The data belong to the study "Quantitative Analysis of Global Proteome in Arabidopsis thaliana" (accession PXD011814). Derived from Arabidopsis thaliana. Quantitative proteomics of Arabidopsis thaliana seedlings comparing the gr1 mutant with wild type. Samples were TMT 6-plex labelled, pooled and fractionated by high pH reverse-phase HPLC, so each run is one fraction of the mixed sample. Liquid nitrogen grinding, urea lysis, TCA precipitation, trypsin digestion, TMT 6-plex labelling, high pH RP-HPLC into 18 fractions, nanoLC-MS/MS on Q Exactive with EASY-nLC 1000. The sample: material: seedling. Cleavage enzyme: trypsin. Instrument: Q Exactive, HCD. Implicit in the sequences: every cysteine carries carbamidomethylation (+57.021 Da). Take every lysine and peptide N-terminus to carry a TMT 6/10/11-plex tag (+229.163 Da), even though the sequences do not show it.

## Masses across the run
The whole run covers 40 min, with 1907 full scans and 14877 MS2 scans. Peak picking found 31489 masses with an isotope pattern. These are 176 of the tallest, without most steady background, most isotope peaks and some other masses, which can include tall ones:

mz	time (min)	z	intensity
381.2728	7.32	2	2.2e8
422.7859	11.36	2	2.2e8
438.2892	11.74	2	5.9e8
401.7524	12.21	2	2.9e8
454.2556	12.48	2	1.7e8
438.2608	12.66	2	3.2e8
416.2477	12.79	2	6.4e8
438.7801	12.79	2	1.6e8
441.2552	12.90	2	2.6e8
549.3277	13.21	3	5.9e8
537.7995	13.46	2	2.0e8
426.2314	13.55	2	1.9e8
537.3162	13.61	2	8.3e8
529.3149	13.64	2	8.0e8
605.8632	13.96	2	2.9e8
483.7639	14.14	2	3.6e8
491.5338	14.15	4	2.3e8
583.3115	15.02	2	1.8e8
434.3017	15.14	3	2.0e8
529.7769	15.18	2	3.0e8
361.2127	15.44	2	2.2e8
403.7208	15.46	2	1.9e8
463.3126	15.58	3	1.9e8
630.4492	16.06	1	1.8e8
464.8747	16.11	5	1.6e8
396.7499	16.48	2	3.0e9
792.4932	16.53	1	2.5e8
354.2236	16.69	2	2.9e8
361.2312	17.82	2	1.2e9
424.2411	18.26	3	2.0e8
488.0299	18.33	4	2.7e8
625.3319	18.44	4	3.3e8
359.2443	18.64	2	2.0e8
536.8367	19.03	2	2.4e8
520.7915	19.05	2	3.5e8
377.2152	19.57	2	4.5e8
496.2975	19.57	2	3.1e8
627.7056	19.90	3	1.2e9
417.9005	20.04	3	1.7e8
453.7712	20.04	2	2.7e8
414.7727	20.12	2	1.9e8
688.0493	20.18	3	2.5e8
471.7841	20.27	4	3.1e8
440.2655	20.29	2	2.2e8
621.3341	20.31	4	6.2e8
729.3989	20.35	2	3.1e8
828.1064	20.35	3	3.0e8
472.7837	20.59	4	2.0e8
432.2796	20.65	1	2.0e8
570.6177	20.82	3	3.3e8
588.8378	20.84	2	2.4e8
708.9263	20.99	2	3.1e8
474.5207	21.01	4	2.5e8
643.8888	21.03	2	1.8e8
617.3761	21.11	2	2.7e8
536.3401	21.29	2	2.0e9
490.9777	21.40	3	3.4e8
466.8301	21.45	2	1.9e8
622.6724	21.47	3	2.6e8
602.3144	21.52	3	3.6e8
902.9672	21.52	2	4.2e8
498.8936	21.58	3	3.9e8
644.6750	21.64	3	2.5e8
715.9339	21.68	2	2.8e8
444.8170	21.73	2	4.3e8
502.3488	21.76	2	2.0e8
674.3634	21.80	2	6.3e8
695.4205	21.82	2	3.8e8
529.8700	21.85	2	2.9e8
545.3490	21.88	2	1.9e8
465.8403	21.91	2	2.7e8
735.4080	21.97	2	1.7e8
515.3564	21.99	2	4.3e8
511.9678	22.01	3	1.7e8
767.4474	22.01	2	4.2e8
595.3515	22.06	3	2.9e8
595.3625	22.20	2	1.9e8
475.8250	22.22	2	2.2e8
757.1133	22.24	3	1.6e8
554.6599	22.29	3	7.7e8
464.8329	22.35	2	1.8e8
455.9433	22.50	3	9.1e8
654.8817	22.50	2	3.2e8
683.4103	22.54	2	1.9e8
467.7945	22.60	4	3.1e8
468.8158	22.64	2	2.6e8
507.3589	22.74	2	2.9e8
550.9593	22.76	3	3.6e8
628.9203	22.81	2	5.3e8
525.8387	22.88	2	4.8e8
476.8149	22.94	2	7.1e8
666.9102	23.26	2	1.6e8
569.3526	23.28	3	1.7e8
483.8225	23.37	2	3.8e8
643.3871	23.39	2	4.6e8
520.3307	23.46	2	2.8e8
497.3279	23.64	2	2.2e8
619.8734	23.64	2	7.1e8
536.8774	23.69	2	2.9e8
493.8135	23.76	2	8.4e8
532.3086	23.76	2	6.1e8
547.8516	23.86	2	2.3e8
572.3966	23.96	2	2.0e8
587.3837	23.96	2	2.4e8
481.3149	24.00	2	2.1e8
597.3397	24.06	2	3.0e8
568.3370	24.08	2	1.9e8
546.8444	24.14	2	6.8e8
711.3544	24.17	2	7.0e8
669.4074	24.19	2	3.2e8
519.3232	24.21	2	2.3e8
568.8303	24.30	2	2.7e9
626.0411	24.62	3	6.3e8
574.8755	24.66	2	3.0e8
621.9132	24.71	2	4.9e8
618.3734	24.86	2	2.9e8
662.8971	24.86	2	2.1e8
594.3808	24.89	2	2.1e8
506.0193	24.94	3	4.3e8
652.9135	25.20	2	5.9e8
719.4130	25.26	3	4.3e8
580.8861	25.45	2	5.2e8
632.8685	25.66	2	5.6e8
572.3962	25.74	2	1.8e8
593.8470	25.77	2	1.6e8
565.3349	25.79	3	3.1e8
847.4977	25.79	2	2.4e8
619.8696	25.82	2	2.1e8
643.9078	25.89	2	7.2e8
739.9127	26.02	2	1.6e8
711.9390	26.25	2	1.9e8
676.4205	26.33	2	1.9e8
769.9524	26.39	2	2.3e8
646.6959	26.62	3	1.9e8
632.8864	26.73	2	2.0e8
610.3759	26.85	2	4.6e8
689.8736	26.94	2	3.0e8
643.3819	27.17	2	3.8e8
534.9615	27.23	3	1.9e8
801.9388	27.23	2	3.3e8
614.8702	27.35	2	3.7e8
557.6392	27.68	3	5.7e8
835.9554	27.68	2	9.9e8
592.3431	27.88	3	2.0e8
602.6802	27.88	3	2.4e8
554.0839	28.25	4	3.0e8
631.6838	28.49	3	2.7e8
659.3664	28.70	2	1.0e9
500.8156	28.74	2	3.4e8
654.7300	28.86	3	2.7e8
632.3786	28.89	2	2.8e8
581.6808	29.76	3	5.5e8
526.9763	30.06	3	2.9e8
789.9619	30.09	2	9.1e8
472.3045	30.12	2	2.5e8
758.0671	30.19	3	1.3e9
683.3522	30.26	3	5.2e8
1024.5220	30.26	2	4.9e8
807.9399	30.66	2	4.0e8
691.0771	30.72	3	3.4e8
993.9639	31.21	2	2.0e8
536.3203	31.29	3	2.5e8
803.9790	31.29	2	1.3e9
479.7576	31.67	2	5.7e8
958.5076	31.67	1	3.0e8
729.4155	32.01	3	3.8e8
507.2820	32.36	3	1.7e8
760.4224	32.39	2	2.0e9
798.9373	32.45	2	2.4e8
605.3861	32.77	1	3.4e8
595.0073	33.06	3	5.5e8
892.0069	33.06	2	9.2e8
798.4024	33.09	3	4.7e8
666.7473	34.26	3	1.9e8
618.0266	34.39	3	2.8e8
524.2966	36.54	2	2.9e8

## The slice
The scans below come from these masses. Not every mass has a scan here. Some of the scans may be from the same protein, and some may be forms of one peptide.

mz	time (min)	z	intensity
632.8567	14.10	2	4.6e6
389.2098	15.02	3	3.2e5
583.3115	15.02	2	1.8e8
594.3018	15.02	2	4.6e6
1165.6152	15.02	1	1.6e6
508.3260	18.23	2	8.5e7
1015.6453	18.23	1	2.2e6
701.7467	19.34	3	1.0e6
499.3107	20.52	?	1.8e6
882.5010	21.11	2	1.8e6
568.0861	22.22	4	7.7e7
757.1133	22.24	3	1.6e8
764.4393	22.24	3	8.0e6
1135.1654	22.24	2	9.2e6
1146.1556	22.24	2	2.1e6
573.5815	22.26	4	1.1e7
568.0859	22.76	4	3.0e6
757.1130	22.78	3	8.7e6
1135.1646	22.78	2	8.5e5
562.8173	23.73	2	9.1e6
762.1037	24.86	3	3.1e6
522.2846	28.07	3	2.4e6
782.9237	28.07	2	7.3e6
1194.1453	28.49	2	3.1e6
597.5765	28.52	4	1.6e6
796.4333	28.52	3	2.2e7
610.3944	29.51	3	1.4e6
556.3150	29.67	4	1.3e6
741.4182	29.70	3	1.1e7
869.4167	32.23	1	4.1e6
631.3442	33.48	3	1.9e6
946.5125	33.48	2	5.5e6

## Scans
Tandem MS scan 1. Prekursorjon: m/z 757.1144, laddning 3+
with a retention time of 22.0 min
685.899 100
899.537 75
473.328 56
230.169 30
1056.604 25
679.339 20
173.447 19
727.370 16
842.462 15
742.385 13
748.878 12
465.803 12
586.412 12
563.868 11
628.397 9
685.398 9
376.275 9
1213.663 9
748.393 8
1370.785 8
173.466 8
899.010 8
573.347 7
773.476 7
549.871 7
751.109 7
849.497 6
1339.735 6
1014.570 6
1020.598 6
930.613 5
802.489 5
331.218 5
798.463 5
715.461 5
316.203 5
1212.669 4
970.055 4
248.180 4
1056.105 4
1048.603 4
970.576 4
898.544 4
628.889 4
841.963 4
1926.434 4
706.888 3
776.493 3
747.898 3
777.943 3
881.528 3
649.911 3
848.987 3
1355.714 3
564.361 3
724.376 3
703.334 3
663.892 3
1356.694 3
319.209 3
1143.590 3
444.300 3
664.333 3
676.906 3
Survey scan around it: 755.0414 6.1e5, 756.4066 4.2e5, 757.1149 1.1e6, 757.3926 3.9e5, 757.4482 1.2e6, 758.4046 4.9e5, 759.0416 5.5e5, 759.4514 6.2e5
Peptide matches:
1. TIEKPVEDPSELPK, 99%
Source protein: Glutamine synthetase, chloroplastic/mitochondrial (GLN2, Q43127)
Identified fragments:
mz,ion
376.275,y1+
473.328,y2+
586.412,y3+
715.461,y4+
802.489,y5+
899.537,y6+
1014.570,y7+
1143.590,y8+
1339.735,y10+
848.987,y11++
970.055,y13++
331.218,b1+
444.300,b2+
573.347,b3+
930.613,b4+
465.803,b4++
563.868,b6++
628.397,b7++
1370.785,b8+
685.899,b8++
777.943,b10++
842.462,b11++
899.010,b12++
881.528,y6-H2O+
676.906,b8-H2O++
751.109,precursor-H2O+++
230.169,tag ion

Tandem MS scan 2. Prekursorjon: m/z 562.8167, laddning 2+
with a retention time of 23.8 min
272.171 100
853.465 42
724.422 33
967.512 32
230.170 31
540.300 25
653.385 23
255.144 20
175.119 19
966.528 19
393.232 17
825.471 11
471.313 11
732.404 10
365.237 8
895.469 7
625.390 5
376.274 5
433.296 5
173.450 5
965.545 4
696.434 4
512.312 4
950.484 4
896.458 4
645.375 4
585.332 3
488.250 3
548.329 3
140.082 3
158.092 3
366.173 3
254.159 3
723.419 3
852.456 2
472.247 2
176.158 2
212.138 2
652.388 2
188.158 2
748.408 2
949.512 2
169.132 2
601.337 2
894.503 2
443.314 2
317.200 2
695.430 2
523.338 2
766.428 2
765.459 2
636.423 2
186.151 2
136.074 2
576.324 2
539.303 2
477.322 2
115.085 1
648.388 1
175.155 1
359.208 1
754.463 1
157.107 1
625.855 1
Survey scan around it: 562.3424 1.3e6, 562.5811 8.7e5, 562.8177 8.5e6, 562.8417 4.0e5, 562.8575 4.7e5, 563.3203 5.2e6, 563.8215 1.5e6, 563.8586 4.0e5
Peptide matches:
1. YFIAEPR, 99%
Source protein: Chloroplast processing peptidase (PLSP1, Q8H0W1)
Identified fragments:
mz,ion
175.119,y1+
272.171,y2+
472.247,y4+
585.332,y5+
732.404,y6+
393.232,b1+
540.300,b2+
653.385,b3+
724.422,b4+
853.465,b5+
157.107,y1-H2O+
158.092,y1-NH3+
254.159,y2-H2O+
255.144,y2-NH3+
365.237,a1+
625.390,a3+
825.471,a5+
136.074,imm Y
230.170,tag ion

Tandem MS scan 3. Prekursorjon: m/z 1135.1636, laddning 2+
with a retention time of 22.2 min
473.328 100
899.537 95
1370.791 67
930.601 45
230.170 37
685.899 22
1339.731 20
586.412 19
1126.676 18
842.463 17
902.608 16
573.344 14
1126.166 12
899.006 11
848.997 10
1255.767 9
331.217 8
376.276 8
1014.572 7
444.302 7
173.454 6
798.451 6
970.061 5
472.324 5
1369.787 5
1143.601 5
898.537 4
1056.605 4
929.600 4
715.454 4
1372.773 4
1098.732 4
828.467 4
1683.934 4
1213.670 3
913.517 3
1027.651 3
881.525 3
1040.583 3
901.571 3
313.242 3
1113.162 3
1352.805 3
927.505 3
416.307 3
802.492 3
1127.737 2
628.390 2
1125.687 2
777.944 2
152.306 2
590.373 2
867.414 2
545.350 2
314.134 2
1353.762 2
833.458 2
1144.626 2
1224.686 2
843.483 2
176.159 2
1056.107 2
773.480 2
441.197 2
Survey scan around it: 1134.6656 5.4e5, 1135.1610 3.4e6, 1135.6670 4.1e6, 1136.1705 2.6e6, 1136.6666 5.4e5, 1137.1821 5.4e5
The same neutral mass as scan 1, in a different charge state and at about the same time. Shared peaks include scan 1's y4+, y5+, y6+, y7+, y8+, y10+, y11++ and y13++.
Peptide matches:
1. TIEKPVEDPSELPK, 99%
Source protein: Glutamine synthetase, chloroplastic/mitochondrial (GLN2, Q43127)
Identified fragments:
mz,ion
376.276,y1+
473.328,y2+
586.412,y3+
715.454,y4+
802.492,y5+
899.537,y6+
1014.572,y7+
1143.601,y8+
1339.731,y10+
848.997,y11++
913.517,y12++
970.061,y13++
331.217,b1+
444.302,b2+
573.344,b3+
930.601,b4+
1027.651,b5+
1255.767,b7+
628.390,b7++
1370.791,b8+
685.899,b8++
777.944,b10++
1683.934,b11+
842.463,b11++
899.006,b12++
881.525,y6-H2O+
1353.762,b8-NH3+
833.458,b11-H2O++
416.307,a2+
545.350,a3+
902.608,a4+
1126.166,precursor-H2O++
314.134,internal-PSE
441.197,internal-PVED
230.170,tag ion
1126.676,precursor-H2O++ isotope

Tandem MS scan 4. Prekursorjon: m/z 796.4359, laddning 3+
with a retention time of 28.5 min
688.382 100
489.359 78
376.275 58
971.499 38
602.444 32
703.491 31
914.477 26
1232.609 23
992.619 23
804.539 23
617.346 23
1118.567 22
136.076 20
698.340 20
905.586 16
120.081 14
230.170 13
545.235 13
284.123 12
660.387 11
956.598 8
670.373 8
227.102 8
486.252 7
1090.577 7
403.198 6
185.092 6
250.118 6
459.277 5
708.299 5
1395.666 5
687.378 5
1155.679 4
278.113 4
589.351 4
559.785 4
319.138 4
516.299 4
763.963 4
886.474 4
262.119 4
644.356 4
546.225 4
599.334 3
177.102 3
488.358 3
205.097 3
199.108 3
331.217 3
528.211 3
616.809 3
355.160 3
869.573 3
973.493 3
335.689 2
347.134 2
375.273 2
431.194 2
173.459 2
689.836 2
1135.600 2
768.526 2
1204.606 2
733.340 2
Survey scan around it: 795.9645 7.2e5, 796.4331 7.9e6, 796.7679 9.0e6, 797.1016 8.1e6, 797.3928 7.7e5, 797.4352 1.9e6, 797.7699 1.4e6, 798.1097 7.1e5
Peptide matches:
1. TQGTAPEGFNYSTTTLLK, 99%
Source protein: Glucose-6-phosphate isomerase, cytosolic (PGIC, P34795)
Identified fragments:
mz,ion
376.275,y1+
489.359,y2+
602.444,y3+
703.491,y4+
804.539,y5+
905.586,y6+
992.619,y7+
1155.679,y8+
331.217,b1+
459.277,b2+
516.299,b3+
617.346,b4+
688.382,b5+
914.477,b7+
971.499,b8+
1118.567,b9+
1232.609,b10+
1395.666,b11+
599.334,b4-H2O+
670.373,b5-H2O+
589.351,a4+
660.387,a5+
1090.577,a9+
177.102,internal-GF-CO
199.108,internal-PE-CO
205.097,internal-GF
227.102,internal-PE
250.118,internal-NY-CO
262.119,internal-FN
278.113,internal-NY
284.123,internal-PEG
319.138,internal-GFN
355.160,internal-APEG
431.194,internal-PEGF
545.235,internal-PEGFN
708.299,internal-PEGFNY
120.081,imm F
136.076,imm Y
230.170,tag ion

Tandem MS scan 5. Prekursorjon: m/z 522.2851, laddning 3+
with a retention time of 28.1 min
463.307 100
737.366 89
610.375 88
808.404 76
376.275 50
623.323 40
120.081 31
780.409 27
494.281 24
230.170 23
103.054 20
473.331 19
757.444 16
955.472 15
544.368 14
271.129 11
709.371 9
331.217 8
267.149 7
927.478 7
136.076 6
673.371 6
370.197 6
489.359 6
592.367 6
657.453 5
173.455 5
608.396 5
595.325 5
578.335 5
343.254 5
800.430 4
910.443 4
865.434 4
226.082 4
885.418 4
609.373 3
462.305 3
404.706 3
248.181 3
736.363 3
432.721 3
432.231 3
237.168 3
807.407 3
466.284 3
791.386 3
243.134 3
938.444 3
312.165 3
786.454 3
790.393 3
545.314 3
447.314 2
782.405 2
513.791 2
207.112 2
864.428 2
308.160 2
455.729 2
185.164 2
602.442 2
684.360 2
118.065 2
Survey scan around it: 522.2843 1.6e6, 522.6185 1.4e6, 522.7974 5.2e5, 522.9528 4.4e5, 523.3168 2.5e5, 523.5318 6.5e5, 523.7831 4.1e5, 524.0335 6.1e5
Peptide matches:
1. TYENAFFSK, 99%
Source protein: RGS1-HXK1-interacting protein 1 (RHIP1, Q84K90)
Identified fragments:
mz,ion
376.275,y1+
463.307,y2+
610.375,y3+
757.444,y4+
331.217,b1+
494.281,b2+
623.323,b3+
737.366,b4+
808.404,b5+
955.472,b6+
592.367,y3-H2O+
790.393,b5-H2O+
938.444,b6-NH3+
466.284,a2+
595.325,a3+
709.371,a4+
780.409,a5+
927.478,a6+
120.081,imm F
136.076,imm Y
230.170,tag ion

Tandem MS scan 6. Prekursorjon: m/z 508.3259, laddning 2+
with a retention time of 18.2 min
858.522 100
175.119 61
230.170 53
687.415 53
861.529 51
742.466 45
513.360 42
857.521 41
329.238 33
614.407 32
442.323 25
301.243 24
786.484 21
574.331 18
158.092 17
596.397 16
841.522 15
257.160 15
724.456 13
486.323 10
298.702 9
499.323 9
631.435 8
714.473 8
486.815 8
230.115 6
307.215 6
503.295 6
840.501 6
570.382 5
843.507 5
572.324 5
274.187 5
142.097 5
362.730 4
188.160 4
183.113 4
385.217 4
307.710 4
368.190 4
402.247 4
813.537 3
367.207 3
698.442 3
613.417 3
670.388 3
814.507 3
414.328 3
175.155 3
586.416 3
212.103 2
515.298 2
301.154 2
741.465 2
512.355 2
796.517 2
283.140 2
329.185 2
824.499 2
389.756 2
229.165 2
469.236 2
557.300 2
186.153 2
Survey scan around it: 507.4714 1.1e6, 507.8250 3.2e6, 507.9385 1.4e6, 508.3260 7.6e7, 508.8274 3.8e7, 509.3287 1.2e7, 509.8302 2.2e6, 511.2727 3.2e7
Peptide matches:
1. VLATQVR, 99%
Source protein: Glucose-6-phosphate isomerase, cytosolic (PGIC, P34795)
Identified fragments:
mz,ion
175.119,y1+
274.187,y2+
402.247,y3+
503.295,y4+
574.331,y5+
687.415,y6+
329.238,b1+
442.323,b2+
513.360,b3+
614.407,b4+
742.466,b5+
158.092,y1-NH3+
257.160,y2-NH3+
385.217,y3-NH3+
557.300,y5-NH3+
670.388,y6-NH3+
596.397,b4-H2O+
724.456,b5-H2O+
301.243,a1+
414.328,a2+
586.416,a4+
714.473,a5+
499.323,precursor-H2O++
212.103,internal-TQ-H2O
230.115,internal-TQ
230.170,tag ion

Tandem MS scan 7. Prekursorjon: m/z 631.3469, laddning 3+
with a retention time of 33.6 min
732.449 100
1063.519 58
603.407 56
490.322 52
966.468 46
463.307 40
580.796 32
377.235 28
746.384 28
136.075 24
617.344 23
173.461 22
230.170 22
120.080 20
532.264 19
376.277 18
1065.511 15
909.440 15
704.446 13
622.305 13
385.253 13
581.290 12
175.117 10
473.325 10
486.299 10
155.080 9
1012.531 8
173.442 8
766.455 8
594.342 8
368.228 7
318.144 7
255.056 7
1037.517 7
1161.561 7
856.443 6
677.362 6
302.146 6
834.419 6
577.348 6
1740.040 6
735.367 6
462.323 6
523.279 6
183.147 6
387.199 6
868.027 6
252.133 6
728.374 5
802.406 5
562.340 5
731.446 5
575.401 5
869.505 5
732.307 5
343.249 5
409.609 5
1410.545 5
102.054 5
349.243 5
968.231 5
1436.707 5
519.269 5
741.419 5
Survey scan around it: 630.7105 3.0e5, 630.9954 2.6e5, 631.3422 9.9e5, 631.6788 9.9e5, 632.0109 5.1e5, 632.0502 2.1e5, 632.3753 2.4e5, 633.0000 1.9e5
Peptide matches:
1. FILEPPGYEMTPIR, 99%
Source protein: Chloroplast processing peptidase (PLSP1, Q8H0W1)
Identified fragments:
mz,ion
175.117,y1+
385.253,y3+
486.299,y4+
617.344,y5+
746.384,y6+
909.440,y7+
966.468,y8+
1063.519,y9+
532.264,y9++
580.796,y10++
377.235,b1+
490.322,b2+
603.407,b3+
732.449,b4+
368.228,y3-NH3+
728.374,y6-H2O+
349.243,a1+
462.323,a2+
575.401,a3+
155.080,internal-PG
252.133,internal-PPG
318.144,internal-PGY
102.054,imm E
120.080,imm F
136.075,imm Y
230.170,tag ion

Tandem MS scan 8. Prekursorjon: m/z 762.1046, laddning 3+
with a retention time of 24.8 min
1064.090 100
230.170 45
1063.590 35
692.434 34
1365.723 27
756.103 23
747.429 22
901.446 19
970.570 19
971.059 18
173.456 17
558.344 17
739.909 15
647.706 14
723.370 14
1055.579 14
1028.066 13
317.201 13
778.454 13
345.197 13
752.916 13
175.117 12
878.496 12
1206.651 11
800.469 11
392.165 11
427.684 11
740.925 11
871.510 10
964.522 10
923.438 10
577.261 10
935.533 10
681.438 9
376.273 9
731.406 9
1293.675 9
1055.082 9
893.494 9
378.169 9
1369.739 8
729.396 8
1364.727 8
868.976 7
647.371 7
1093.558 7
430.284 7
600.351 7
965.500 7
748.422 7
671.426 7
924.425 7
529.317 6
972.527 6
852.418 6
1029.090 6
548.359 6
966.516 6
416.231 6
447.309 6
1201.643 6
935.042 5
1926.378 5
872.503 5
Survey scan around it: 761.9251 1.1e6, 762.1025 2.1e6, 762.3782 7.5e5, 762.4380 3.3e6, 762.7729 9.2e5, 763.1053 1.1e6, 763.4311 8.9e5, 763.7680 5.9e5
Peptide matches: no reliable match
Seems to contain ions of: SLQLEATTQFR, 2+, precursor 761.93. Ions: b2+ 430.284, b3+ 558.344, b4+ 671.426, b5+ 800.469, y7+ 852.418, b6+ 871.510, y8+ 965.500, y9+ 1093.558, y10+ 1206.651

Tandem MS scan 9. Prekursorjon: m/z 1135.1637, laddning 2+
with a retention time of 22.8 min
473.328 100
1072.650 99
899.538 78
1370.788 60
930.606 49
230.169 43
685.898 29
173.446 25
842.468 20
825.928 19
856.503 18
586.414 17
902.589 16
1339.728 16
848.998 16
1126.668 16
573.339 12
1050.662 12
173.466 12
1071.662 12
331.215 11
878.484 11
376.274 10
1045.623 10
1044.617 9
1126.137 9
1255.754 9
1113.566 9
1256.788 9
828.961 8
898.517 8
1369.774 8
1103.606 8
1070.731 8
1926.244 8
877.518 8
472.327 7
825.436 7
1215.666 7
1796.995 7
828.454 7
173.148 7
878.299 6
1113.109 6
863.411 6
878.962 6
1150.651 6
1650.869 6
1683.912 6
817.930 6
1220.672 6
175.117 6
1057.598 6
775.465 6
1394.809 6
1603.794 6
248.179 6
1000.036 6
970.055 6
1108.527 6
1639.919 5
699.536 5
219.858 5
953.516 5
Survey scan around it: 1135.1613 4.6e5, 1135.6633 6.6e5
Same precursor as scan 3. Recurring here: that scan's b11++, y1+, y2+, y3+, y6+, y10+, y11++ and y13++.
Peptide matches:
1. TIEKPVEDPSELPK, 99%
Source protein: Glutamine synthetase, chloroplastic/mitochondrial (GLN2, Q43127)
Identified fragments:
mz,ion
376.274,y1+
473.328,y2+
586.414,y3+
899.538,y6+
1339.728,y10+
848.998,y11++
970.055,y13++
331.215,b1+
573.339,b3+
930.606,b4+
1255.754,b7+
1370.788,b8+
685.898,b8++
1683.912,b11+
842.468,b11++
1796.995,b12+
230.169,tag ion

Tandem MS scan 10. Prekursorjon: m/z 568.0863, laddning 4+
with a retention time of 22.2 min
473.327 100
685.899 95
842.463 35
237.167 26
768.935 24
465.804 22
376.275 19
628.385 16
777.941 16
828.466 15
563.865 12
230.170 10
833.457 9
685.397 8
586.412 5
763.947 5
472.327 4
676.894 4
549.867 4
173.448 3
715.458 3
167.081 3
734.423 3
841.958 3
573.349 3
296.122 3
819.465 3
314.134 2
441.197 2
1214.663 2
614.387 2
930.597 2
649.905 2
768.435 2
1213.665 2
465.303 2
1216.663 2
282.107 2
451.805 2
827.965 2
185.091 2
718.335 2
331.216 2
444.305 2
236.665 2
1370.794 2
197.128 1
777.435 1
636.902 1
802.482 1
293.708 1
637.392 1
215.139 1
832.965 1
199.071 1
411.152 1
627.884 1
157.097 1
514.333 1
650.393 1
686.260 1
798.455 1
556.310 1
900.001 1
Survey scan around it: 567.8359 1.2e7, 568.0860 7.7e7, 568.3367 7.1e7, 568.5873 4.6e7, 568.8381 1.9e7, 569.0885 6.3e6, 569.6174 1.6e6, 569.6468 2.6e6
Same neutral mass as scan 9, in a different charge state. Shared peaks include that scan's b3+, b4+, b8+, b8++, b11++, y1+, y2+ and y3+.
Peptide matches:
1. TIEKPVEDPSELPK, 99%
Source protein: Glutamine synthetase, chloroplastic/mitochondrial (GLN2, Q43127)
Identified fragments:
mz,ion
376.275,y1+
473.327,y2+
237.167,y2++
586.412,y3+
293.708,y3++
715.458,y4+
802.482,y5+
331.216,b1+
444.305,b2+
573.349,b3+
930.597,b4+
465.804,b4++
514.333,b5++
563.865,b6++
628.385,b7++
1370.794,b8+
685.899,b8++
734.423,b9++
777.941,b10++
842.463,b11++
676.894,b8-H2O++
768.935,b10-H2O++
833.457,b11-H2O++
157.097,internal-PS-CO
167.081,internal-PS-H2O
185.091,internal-PS
197.128,internal-PV
296.122,internal-PSE-H2O
314.134,internal-PSE
441.197,internal-PVED
230.170,tag ion

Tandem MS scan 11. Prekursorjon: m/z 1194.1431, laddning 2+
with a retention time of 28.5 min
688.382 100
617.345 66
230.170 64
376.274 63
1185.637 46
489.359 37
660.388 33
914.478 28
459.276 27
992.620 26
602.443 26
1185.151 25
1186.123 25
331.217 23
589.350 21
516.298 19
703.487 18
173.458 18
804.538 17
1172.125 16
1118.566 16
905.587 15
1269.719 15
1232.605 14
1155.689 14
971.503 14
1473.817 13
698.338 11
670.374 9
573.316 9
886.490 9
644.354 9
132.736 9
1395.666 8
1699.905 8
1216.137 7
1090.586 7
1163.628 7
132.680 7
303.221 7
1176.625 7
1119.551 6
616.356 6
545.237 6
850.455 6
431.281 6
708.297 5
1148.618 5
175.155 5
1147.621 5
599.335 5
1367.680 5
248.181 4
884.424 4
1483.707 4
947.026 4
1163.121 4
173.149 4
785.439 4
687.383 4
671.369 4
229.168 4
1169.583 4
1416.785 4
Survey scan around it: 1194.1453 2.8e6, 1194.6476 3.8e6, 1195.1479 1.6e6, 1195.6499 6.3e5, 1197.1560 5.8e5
The same neutral mass as scan 4, in a different charge state and at about the same time. Recurring here: scan 4's y1+, y2+, y3+, y4+, y5+, y6+, y7+ and y8+.
Peptide matches:
1. TQGTAPEGFNYSTTTLLK, 99%
Source protein: Glucose-6-phosphate isomerase, cytosolic (PGIC, P34795)
Identified fragments:
mz,ion
376.274,y1+
489.359,y2+
602.443,y3+
703.487,y4+
804.538,y5+
905.587,y6+
992.620,y7+
1155.689,y8+
1269.719,y9+
1416.785,y10+
1473.817,y11+
1699.905,y13+
850.455,y13++
331.217,b1+
459.276,b2+
516.298,b3+
617.345,b4+
688.382,b5+
785.439,b6+
914.478,b7+
971.503,b8+
1118.566,b9+
1232.605,b10+
1395.666,b11+
599.335,b4-H2O+
670.374,b5-H2O+
303.221,a1+
431.281,a2+
589.350,a4+
660.388,a5+
1367.680,a11+
1185.151,precursor-H2O++
1185.637,precursor-NH3++
545.237,internal-PEGFN
708.297,internal-PEGFNY
230.170,tag ion

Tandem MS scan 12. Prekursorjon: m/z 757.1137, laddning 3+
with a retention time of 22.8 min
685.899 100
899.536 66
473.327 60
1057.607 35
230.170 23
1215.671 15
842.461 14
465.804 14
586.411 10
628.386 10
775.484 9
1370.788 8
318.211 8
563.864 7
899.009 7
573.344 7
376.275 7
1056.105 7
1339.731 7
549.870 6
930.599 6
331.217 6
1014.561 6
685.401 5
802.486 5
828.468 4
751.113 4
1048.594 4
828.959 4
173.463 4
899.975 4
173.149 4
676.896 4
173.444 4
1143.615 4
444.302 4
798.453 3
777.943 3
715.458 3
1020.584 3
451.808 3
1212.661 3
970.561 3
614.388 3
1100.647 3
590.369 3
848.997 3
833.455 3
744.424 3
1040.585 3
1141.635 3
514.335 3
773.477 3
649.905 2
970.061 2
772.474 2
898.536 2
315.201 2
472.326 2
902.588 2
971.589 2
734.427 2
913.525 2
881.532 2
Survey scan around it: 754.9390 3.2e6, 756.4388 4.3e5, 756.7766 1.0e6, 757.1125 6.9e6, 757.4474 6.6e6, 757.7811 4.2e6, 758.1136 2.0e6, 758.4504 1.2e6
Same precursor as scan 1. Shared peaks include that scan's y4+, y5+, y6+, y7+, y8+, y10+, y11++ and y13++.
Peptide matches:
1. TIEKPVEDPSELPK, 99%
Source protein: Glutamine synthetase, chloroplastic/mitochondrial (GLN2, Q43127)
Identified fragments:
mz,ion
376.275,y1+
473.327,y2+
586.411,y3+
715.458,y4+
802.486,y5+
899.536,y6+
1014.561,y7+
1143.615,y8+
1339.731,y10+
848.997,y11++
913.525,y12++
970.061,y13++
331.217,b1+
444.302,b2+
573.344,b3+
930.599,b4+
465.804,b4++
514.335,b5++
563.864,b6++
628.386,b7++
1370.788,b8+
685.899,b8++
734.427,b9++
777.943,b10++
842.461,b11++
899.009,b12++
881.532,y6-H2O+
676.896,b8-H2O++
833.455,b11-H2O++
751.113,precursor-H2O+++
230.170,tag ion
970.561,y13++ isotope

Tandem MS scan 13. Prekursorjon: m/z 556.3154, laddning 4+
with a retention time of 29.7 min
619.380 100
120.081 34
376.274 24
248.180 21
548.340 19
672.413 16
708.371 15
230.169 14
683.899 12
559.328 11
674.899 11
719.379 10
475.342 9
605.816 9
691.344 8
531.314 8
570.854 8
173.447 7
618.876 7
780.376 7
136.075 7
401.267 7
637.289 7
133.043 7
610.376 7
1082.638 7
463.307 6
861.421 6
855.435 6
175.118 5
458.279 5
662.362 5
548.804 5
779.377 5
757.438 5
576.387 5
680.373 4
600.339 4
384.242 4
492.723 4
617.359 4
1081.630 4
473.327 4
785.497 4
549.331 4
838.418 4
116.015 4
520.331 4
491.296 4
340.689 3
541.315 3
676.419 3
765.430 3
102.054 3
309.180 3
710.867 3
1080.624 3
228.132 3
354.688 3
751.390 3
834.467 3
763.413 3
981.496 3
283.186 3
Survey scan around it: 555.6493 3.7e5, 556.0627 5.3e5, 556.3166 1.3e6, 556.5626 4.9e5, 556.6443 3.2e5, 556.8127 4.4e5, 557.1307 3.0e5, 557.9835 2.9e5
Peptide matches:
1. VETLLNLDTKPYSDR, 99%
Source protein: Glutamine synthetase, chloroplastic/mitochondrial (GLN2, Q43127)
Identified fragments:
mz,ion
175.118,y1+
637.289,y5+
605.816,y8++
662.362,y9++
719.379,y10++
458.279,b2+
559.328,b3+
672.413,b4+
785.497,b5+
710.867,y10-NH3++
541.315,b3-H2O+
102.054,imm E
136.075,imm Y
230.169,tag ion

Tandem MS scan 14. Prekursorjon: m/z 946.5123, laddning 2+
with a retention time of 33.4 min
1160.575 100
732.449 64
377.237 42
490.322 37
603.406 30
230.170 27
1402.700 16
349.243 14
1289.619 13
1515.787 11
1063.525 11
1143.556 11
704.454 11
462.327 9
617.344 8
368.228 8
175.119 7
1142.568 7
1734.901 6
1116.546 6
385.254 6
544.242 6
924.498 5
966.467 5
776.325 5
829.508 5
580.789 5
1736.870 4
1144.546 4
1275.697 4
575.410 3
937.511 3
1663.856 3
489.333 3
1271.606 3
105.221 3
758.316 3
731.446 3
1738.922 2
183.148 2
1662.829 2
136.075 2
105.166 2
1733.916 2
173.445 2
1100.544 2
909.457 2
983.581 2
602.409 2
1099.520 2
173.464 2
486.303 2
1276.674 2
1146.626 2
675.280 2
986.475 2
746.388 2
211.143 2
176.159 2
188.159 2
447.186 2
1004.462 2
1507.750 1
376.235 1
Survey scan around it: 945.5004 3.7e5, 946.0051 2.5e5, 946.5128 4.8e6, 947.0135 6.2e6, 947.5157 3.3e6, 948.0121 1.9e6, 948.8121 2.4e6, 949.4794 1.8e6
The same neutral mass as scan 7, at another charge and at about the same time. Shared peaks include scan 7's y3+, y4+, y5+, y6+, y7+, y8+, y9+ and y10++.
Peptide matches:
1. FILEPPGYEMTPIR, 99%
Source protein: Chloroplast processing peptidase (PLSP1, Q8H0W1)
Identified fragments:
mz,ion
175.119,y1+
385.254,y3+
486.303,y4+
617.344,y5+
746.388,y6+
909.457,y7+
966.467,y8+
1063.525,y9+
1160.575,y10+
580.789,y10++
1289.619,y11+
1402.700,y12+
1515.787,y13+
377.237,b1+
490.322,b2+
603.406,b3+
732.449,b4+
829.508,b5+
983.581,b7+
1146.626,b8+
1275.697,b9+
1507.750,b11+
368.228,y3-NH3+
1142.568,y10-H2O+
1143.556,y10-NH3+
1271.606,y11-H2O+
349.243,a1+
462.327,a2+
575.410,a3+
704.454,a4+
937.511,precursor-H2O++
183.148,internal-PI-CO
211.143,internal-PI
447.186,internal-PGYE
544.242,internal-PPGYE
675.280,internal-PPGYEM
136.075,imm Y
230.170,tag ion

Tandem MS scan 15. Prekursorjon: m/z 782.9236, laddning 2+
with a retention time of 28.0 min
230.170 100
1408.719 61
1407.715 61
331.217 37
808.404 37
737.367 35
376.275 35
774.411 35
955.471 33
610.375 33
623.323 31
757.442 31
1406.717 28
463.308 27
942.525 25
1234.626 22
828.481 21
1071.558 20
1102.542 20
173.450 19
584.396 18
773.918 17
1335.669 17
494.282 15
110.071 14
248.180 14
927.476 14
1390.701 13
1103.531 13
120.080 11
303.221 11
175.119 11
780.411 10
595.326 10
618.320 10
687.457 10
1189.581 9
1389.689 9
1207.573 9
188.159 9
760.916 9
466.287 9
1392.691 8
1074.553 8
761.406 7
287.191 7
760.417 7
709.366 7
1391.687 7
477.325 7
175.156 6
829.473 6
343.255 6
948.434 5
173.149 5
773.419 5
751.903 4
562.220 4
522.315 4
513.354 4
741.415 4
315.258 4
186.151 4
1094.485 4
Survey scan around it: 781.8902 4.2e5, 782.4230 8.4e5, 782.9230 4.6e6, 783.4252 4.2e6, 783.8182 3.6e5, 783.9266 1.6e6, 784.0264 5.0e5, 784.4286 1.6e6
The same neutral mass as scan 5, at another charge and at about the same time. Recurring here: that scan's b3+, b4+, b5+, b6+, y1+, y2+, y3+ and y4+.
Peptide matches:
1. TYENAFFSK, 99%
Source protein: RGS1-HXK1-interacting protein 1 (RHIP1, Q84K90)
Identified fragments:
mz,ion
376.275,y1+
463.308,y2+
610.375,y3+
757.442,y4+
828.481,y5+
942.525,y6+
1071.558,y7+
1234.626,y8+
331.217,b1+
494.282,b2+
623.323,b3+
737.367,b4+
808.404,b5+
955.471,b6+
1102.542,b7+
1189.581,b8+
303.221,a1+
466.287,a2+
595.326,a3+
709.366,a4+
780.411,a5+
927.476,a6+
773.918,precursor-H2O++
774.411,precursor-NH3++
120.080,imm F
230.170,tag ion

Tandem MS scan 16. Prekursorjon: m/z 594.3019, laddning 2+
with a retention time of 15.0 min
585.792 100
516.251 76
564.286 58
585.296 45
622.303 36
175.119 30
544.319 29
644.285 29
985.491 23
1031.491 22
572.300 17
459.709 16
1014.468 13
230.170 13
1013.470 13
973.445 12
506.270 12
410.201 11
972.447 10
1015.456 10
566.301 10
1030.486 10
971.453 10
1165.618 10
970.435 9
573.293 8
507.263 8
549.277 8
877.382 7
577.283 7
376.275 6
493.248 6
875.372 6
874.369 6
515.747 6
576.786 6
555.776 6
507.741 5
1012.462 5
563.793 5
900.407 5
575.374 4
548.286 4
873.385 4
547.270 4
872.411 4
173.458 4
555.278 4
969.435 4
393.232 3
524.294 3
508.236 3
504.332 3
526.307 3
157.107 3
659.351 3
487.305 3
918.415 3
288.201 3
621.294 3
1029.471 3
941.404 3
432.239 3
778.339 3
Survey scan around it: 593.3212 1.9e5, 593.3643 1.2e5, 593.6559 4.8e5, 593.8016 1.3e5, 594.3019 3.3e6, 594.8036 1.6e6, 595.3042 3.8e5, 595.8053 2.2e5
Peptide matches:
1. YNDQQLR + a sodium ion in place of a proton (+21.982 Da) (site open), 90%
Source protein: Large ribosomal subunit protein uL1c (RPL1, Q9LY66)
Identified fragments:
mz,ion
175.119,y1+
288.201,y2+
544.319,y4+
393.232,b1+
644.285,b3+
900.407,b5+
157.107,y1-H2O+
526.307,y4-H2O+
778.339,y6-NH3+
872.411,a5+
585.296,precursor-H2O++
585.792,precursor-NH3++
230.170,tag ion

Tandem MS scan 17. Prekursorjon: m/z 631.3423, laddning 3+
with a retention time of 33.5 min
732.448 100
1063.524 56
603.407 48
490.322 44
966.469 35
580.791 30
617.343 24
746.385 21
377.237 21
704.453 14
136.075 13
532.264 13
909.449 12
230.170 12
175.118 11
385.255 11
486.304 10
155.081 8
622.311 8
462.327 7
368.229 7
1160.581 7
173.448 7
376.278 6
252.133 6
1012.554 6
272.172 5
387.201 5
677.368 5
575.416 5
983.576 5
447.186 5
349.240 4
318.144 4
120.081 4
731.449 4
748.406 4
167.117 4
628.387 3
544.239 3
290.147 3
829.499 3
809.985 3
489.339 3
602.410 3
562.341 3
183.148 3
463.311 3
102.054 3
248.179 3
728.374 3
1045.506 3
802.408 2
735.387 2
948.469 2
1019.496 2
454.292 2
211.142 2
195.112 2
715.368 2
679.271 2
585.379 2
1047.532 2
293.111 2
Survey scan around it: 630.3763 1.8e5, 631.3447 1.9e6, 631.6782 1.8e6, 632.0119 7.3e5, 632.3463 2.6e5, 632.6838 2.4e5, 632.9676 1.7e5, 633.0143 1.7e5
The same neutral mass as scan 14, at another charge and at about the same time. Shared peaks include that scan's y4+, y5+, y6+, y7+, y8+, y9+, y10+ and y10++.
Peptide matches:
1. FILEPPGYEMTPIR, 99%
Source protein: Chloroplast processing peptidase (PLSP1, Q8H0W1)
Identified fragments:
mz,ion
175.118,y1+
385.255,y3+
486.304,y4+
617.343,y5+
746.385,y6+
909.449,y7+
966.469,y8+
1063.524,y9+
532.264,y9++
1160.581,y10+
580.791,y10++
377.237,b1+
490.322,b2+
603.407,b3+
732.448,b4+
829.499,b5+
983.576,b7+
368.229,y3-NH3+
728.374,y6-H2O+
1045.506,y9-H2O+
349.240,a1+
462.327,a2+
575.416,a3+
704.453,a4+
155.081,internal-PG
167.117,internal-PP-CO
183.148,internal-PI-CO
195.112,internal-PP
211.142,internal-PI
252.133,internal-PPG
293.111,internal-YE
318.144,internal-PGY
447.186,internal-PGYE
544.239,internal-PPGYE
679.271,internal-PGYEMT
102.054,imm E
120.081,imm F
136.075,imm Y
230.170,tag ion

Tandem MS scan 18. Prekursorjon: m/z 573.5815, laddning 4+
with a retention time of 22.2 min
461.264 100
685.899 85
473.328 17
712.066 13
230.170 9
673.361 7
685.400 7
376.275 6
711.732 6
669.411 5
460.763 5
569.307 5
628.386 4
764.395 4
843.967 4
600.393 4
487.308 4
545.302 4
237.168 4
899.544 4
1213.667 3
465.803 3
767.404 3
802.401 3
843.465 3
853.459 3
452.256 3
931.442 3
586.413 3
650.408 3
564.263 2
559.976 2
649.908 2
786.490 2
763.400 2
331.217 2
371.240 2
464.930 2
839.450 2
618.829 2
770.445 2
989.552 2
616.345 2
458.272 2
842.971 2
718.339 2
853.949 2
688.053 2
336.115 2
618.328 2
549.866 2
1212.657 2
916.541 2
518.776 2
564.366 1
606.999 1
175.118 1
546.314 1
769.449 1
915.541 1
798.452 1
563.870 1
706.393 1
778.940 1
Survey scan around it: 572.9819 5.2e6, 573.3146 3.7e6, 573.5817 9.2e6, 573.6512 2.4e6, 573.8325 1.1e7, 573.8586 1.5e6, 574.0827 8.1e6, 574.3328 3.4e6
Against scan 1, this peptide measures about 21.98 Da heavier. Shared peaks include scan 1's b1+, b4++, b6++, b7++, b8++, y1+, y2+ and y3+. Shifted by that mass, divided by the ion's charge: that scan's b11++ to 853.459.
Peptide matches:
1. TIEKPVEDPSELPK plus a sodium ion in place of a proton (+21.982 Da), site not determined, 90%
Source protein: Glutamine synthetase, chloroplastic/mitochondrial (GLN2, Q43127)
Identified fragments:
mz,ion
376.275,y1+
473.328,y2+
237.168,y2++
586.413,y3+
461.264,y6++
518.776,y7++
331.217,b1+
465.803,b4++
563.870,b6++
628.386,b7++
685.899,b8++
853.459,b11++
452.256,y6-H2O++
336.115,internal-PSE[Cation:Na]
487.308,internal-EK
600.393,internal-IEK
230.170,tag ion
564.366,b6++ isotope

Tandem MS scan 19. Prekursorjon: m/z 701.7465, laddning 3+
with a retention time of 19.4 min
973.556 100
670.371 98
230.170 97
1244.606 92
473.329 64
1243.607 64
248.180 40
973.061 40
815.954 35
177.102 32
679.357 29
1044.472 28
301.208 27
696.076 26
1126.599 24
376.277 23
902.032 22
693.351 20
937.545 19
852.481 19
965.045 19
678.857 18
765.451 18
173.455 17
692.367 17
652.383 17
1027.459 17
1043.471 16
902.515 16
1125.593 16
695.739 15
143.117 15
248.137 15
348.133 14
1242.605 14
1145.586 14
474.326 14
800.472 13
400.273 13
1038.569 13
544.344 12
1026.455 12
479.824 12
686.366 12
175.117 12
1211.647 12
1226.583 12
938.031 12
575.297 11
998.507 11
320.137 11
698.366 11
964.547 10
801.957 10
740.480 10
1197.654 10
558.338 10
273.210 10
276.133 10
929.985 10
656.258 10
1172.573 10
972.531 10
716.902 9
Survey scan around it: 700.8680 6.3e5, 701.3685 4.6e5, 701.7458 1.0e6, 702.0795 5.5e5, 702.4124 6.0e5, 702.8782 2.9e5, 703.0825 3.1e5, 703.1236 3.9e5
Peptide matches:
1. AVGTLESEEQKPK, 99%
Source protein: WRKY transcription factor 1 (WRKY1, Q9SI37)
Identified fragments:
mz,ion
376.277,y1+
473.329,y2+
479.824,y4++
544.344,y5++
652.383,y7++
716.902,y8++
852.481,y11++
902.032,y12++
301.208,b1+
400.273,b2+
558.338,b4+
800.472,b6+
1145.586,b9+
815.954,b11++
273.210,a1+
695.739,precursor-H2O+++
696.076,precursor-NH3+++
230.170,tag ion

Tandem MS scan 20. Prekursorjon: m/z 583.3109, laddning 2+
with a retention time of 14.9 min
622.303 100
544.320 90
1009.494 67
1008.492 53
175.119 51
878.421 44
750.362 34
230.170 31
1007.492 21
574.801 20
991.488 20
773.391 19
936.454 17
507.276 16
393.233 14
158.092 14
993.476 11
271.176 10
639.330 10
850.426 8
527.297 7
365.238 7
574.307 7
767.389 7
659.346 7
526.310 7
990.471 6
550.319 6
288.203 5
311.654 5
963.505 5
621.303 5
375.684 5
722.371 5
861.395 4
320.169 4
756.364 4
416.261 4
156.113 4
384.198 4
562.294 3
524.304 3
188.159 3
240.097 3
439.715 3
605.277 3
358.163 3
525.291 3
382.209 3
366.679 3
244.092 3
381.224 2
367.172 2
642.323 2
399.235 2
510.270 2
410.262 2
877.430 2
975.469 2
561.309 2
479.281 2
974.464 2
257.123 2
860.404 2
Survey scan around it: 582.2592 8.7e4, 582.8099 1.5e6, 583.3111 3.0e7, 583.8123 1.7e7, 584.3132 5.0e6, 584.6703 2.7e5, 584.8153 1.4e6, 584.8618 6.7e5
Compared with scan 16, this peptide measures about 21.98 Da lighter. Recurring here: that scan's b1+, y1+, y2+ and y4+. Shifted by that mass: that scan's b3+ to 622.303, b5+ to 878.421.
Peptide matches:
1. YNDQQLR, 99%
Source protein: Large ribosomal subunit protein uL1c (RPL1, Q9LY66)
Identified fragments:
mz,ion
175.119,y1+
288.203,y2+
416.261,y3+
544.320,y4+
659.346,y5+
773.391,y6+
393.233,b1+
507.276,b2+
622.303,b3+
750.362,b4+
878.421,b5+
158.092,y1-NH3+
271.176,y2-NH3+
399.235,y3-NH3+
526.310,y4-H2O+
527.297,y4-NH3+
642.323,y5-NH3+
756.364,y6-NH3+
605.277,b3-NH3+
860.404,b5-H2O+
861.395,b5-NH3+
365.238,a1+
479.281,a2+
722.371,a4+
850.426,a5+
574.307,precursor-H2O++
574.801,precursor-NH3++
244.092,internal-DQ
257.123,internal-QQ
230.170,tag ion

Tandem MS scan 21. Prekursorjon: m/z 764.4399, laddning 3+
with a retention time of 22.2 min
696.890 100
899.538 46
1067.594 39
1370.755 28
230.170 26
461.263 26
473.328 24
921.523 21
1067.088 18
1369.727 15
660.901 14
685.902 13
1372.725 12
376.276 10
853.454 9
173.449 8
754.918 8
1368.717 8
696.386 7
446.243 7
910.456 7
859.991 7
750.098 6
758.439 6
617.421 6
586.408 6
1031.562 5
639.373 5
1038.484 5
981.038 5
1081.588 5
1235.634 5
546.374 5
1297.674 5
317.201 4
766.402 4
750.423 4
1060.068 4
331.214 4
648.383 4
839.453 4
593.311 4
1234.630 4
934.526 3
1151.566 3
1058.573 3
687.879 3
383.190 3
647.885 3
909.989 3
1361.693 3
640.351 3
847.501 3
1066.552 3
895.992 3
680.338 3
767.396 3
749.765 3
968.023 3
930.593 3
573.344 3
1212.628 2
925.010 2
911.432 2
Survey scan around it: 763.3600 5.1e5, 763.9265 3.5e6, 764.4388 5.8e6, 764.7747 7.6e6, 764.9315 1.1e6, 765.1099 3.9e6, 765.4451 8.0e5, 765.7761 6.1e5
The same neutral mass as scan 18, in a different charge state and at about the same time. A modification may sit on another residue here, which would move the fragments between the two sites. Recurring here: that scan's b1+, b11++, y1+, y2+ and y3+.
Peptide matches:
1. TIEKPVEDPSELPK + a sodium ion in place of a proton (+21.982 Da) (site open), 90%
Source protein: Glutamine synthetase, chloroplastic/mitochondrial (GLN2, Q43127)
Identified fragments:
mz,ion
376.276,y1+
473.328,y2+
586.408,y3+
899.538,y6+
1361.693,y10+
859.991,y11++
981.038,y13++
331.214,b1+
573.344,b3+
930.593,b4+
639.373,b7++
696.890,b8++
853.454,b11++
909.989,b12++
687.879,b8-H2O++
758.439,precursor-H2O+++
230.170,tag ion

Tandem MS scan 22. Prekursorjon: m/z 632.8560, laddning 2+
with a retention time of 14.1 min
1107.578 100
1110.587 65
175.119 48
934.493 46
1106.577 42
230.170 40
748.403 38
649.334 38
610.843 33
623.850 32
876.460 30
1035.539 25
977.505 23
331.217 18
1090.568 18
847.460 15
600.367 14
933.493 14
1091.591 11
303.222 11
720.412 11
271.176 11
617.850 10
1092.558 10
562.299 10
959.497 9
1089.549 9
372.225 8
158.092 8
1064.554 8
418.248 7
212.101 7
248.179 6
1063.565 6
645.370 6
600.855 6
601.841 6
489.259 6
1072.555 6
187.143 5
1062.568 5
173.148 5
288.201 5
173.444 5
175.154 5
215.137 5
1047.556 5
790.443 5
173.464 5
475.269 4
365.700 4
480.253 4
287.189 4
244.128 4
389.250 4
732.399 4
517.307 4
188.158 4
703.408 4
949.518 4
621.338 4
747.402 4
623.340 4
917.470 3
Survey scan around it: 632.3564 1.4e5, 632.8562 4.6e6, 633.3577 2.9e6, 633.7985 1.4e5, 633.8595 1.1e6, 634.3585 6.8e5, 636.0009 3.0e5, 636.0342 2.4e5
Peptide matches:
1. TSGSSVQTLR, 99%
Source protein: WRKY transcription factor 1 (WRKY1, Q9SI37)
Identified fragments:
mz,ion
175.119,y1+
288.201,y2+
389.250,y3+
517.307,y4+
703.408,y6+
790.443,y7+
847.460,y8+
934.493,y9+
331.217,b1+
418.248,b2+
475.269,b3+
562.299,b4+
649.334,b5+
748.403,b6+
876.460,b7+
977.505,b8+
158.092,y1-NH3+
271.176,y2-NH3+
372.225,y3-NH3+
917.470,y9-NH3+
959.497,b8-H2O+
303.222,a1+
621.338,a5+
949.518,a8+
623.850,precursor-H2O++
187.143,internal-TL-CO
215.137,internal-TL
230.170,tag ion

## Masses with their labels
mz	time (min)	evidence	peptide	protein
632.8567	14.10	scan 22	TSGSSVQTLR	WRKY1
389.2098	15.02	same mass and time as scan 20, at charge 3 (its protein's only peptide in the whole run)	YNDQQLR	RPL1 (rests on one peptide)
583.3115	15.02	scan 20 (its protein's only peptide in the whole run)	YNDQQLR	RPL1 (rests on one peptide)
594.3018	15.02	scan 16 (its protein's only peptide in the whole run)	YNDQQLR plus a sodium ion in place of a proton (+21.982 Da), site not determined	RPL1 (rests on one peptide)
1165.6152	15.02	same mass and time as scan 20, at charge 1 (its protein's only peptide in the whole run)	YNDQQLR	RPL1 (rests on one peptide)
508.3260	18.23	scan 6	VLATQVR	PGIC
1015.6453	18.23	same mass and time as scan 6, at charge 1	VLATQVR	PGIC
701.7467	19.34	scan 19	AVGTLESEEQKPK	WRKY1
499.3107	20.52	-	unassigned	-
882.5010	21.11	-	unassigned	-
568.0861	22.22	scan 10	TIEKPVEDPSELPK	GLN2
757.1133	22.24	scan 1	TIEKPVEDPSELPK	GLN2
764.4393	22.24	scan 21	TIEKPVEDPSELPK + a sodium ion in place of a proton (+21.982 Da) (site open)	GLN2
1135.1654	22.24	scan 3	TIEKPVEDPSELPK	GLN2
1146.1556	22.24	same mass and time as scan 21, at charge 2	TIEKPVEDPSELPK plus a sodium ion in place of a proton (+21.982 Da), site not determined	GLN2
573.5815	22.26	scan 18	TIEKPVEDPSELPK with a sodium ion in place of a proton (+21.982 Da); the site is not settled	GLN2
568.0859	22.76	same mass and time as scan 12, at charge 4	TIEKPVEDPSELPK	GLN2
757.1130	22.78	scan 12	TIEKPVEDPSELPK	GLN2
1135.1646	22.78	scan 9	TIEKPVEDPSELPK	GLN2
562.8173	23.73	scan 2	YFIAEPR	PLSP1
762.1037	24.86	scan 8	unassigned	-
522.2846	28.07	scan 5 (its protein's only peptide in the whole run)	TYENAFFSK	RHIP1 (rests on one peptide)
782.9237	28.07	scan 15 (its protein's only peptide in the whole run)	TYENAFFSK	RHIP1 (rests on one peptide)
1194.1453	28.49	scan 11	TQGTAPEGFNYSTTTLLK	PGIC
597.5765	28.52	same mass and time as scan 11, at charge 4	TQGTAPEGFNYSTTTLLK	PGIC
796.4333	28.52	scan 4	TQGTAPEGFNYSTTTLLK	PGIC
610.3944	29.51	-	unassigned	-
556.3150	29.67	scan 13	VETLLNLDTKPYSDR	GLN2
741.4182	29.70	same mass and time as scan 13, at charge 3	VETLLNLDTKPYSDR	GLN2
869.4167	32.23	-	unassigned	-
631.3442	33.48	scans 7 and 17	FILEPPGYEMTPIR	PLSP1
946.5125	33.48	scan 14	FILEPPGYEMTPIR	PLSP1

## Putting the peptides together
- Scans 1, 3, 9, 10, 12, 13, 18 and 21: 2 peptides of Glutamine synthetase, chloroplastic/mitochondrial (GLN2, Q43127). These scans cover residues 62-76 and 97-110 of its 430 residues.
- Scans 2, 7, 14 and 17: 2 peptides of Chloroplast processing peptidase (PLSP1, Q8H0W1). These scans cover residues 130-136 and 220-233 of its 291 residues.
- Scans 4, 6 and 11: 2 peptides of Glucose-6-phosphate isomerase, cytosolic (PGIC, P34795). These scans cover residues 518-524 and 532-549 of its 560 residues.
- Scans 19 and 22: 2 peptides of WRKY transcription factor 1 (WRKY1, Q9SI37). These scans cover residues 217-226 and 469-481 of its 487 residues.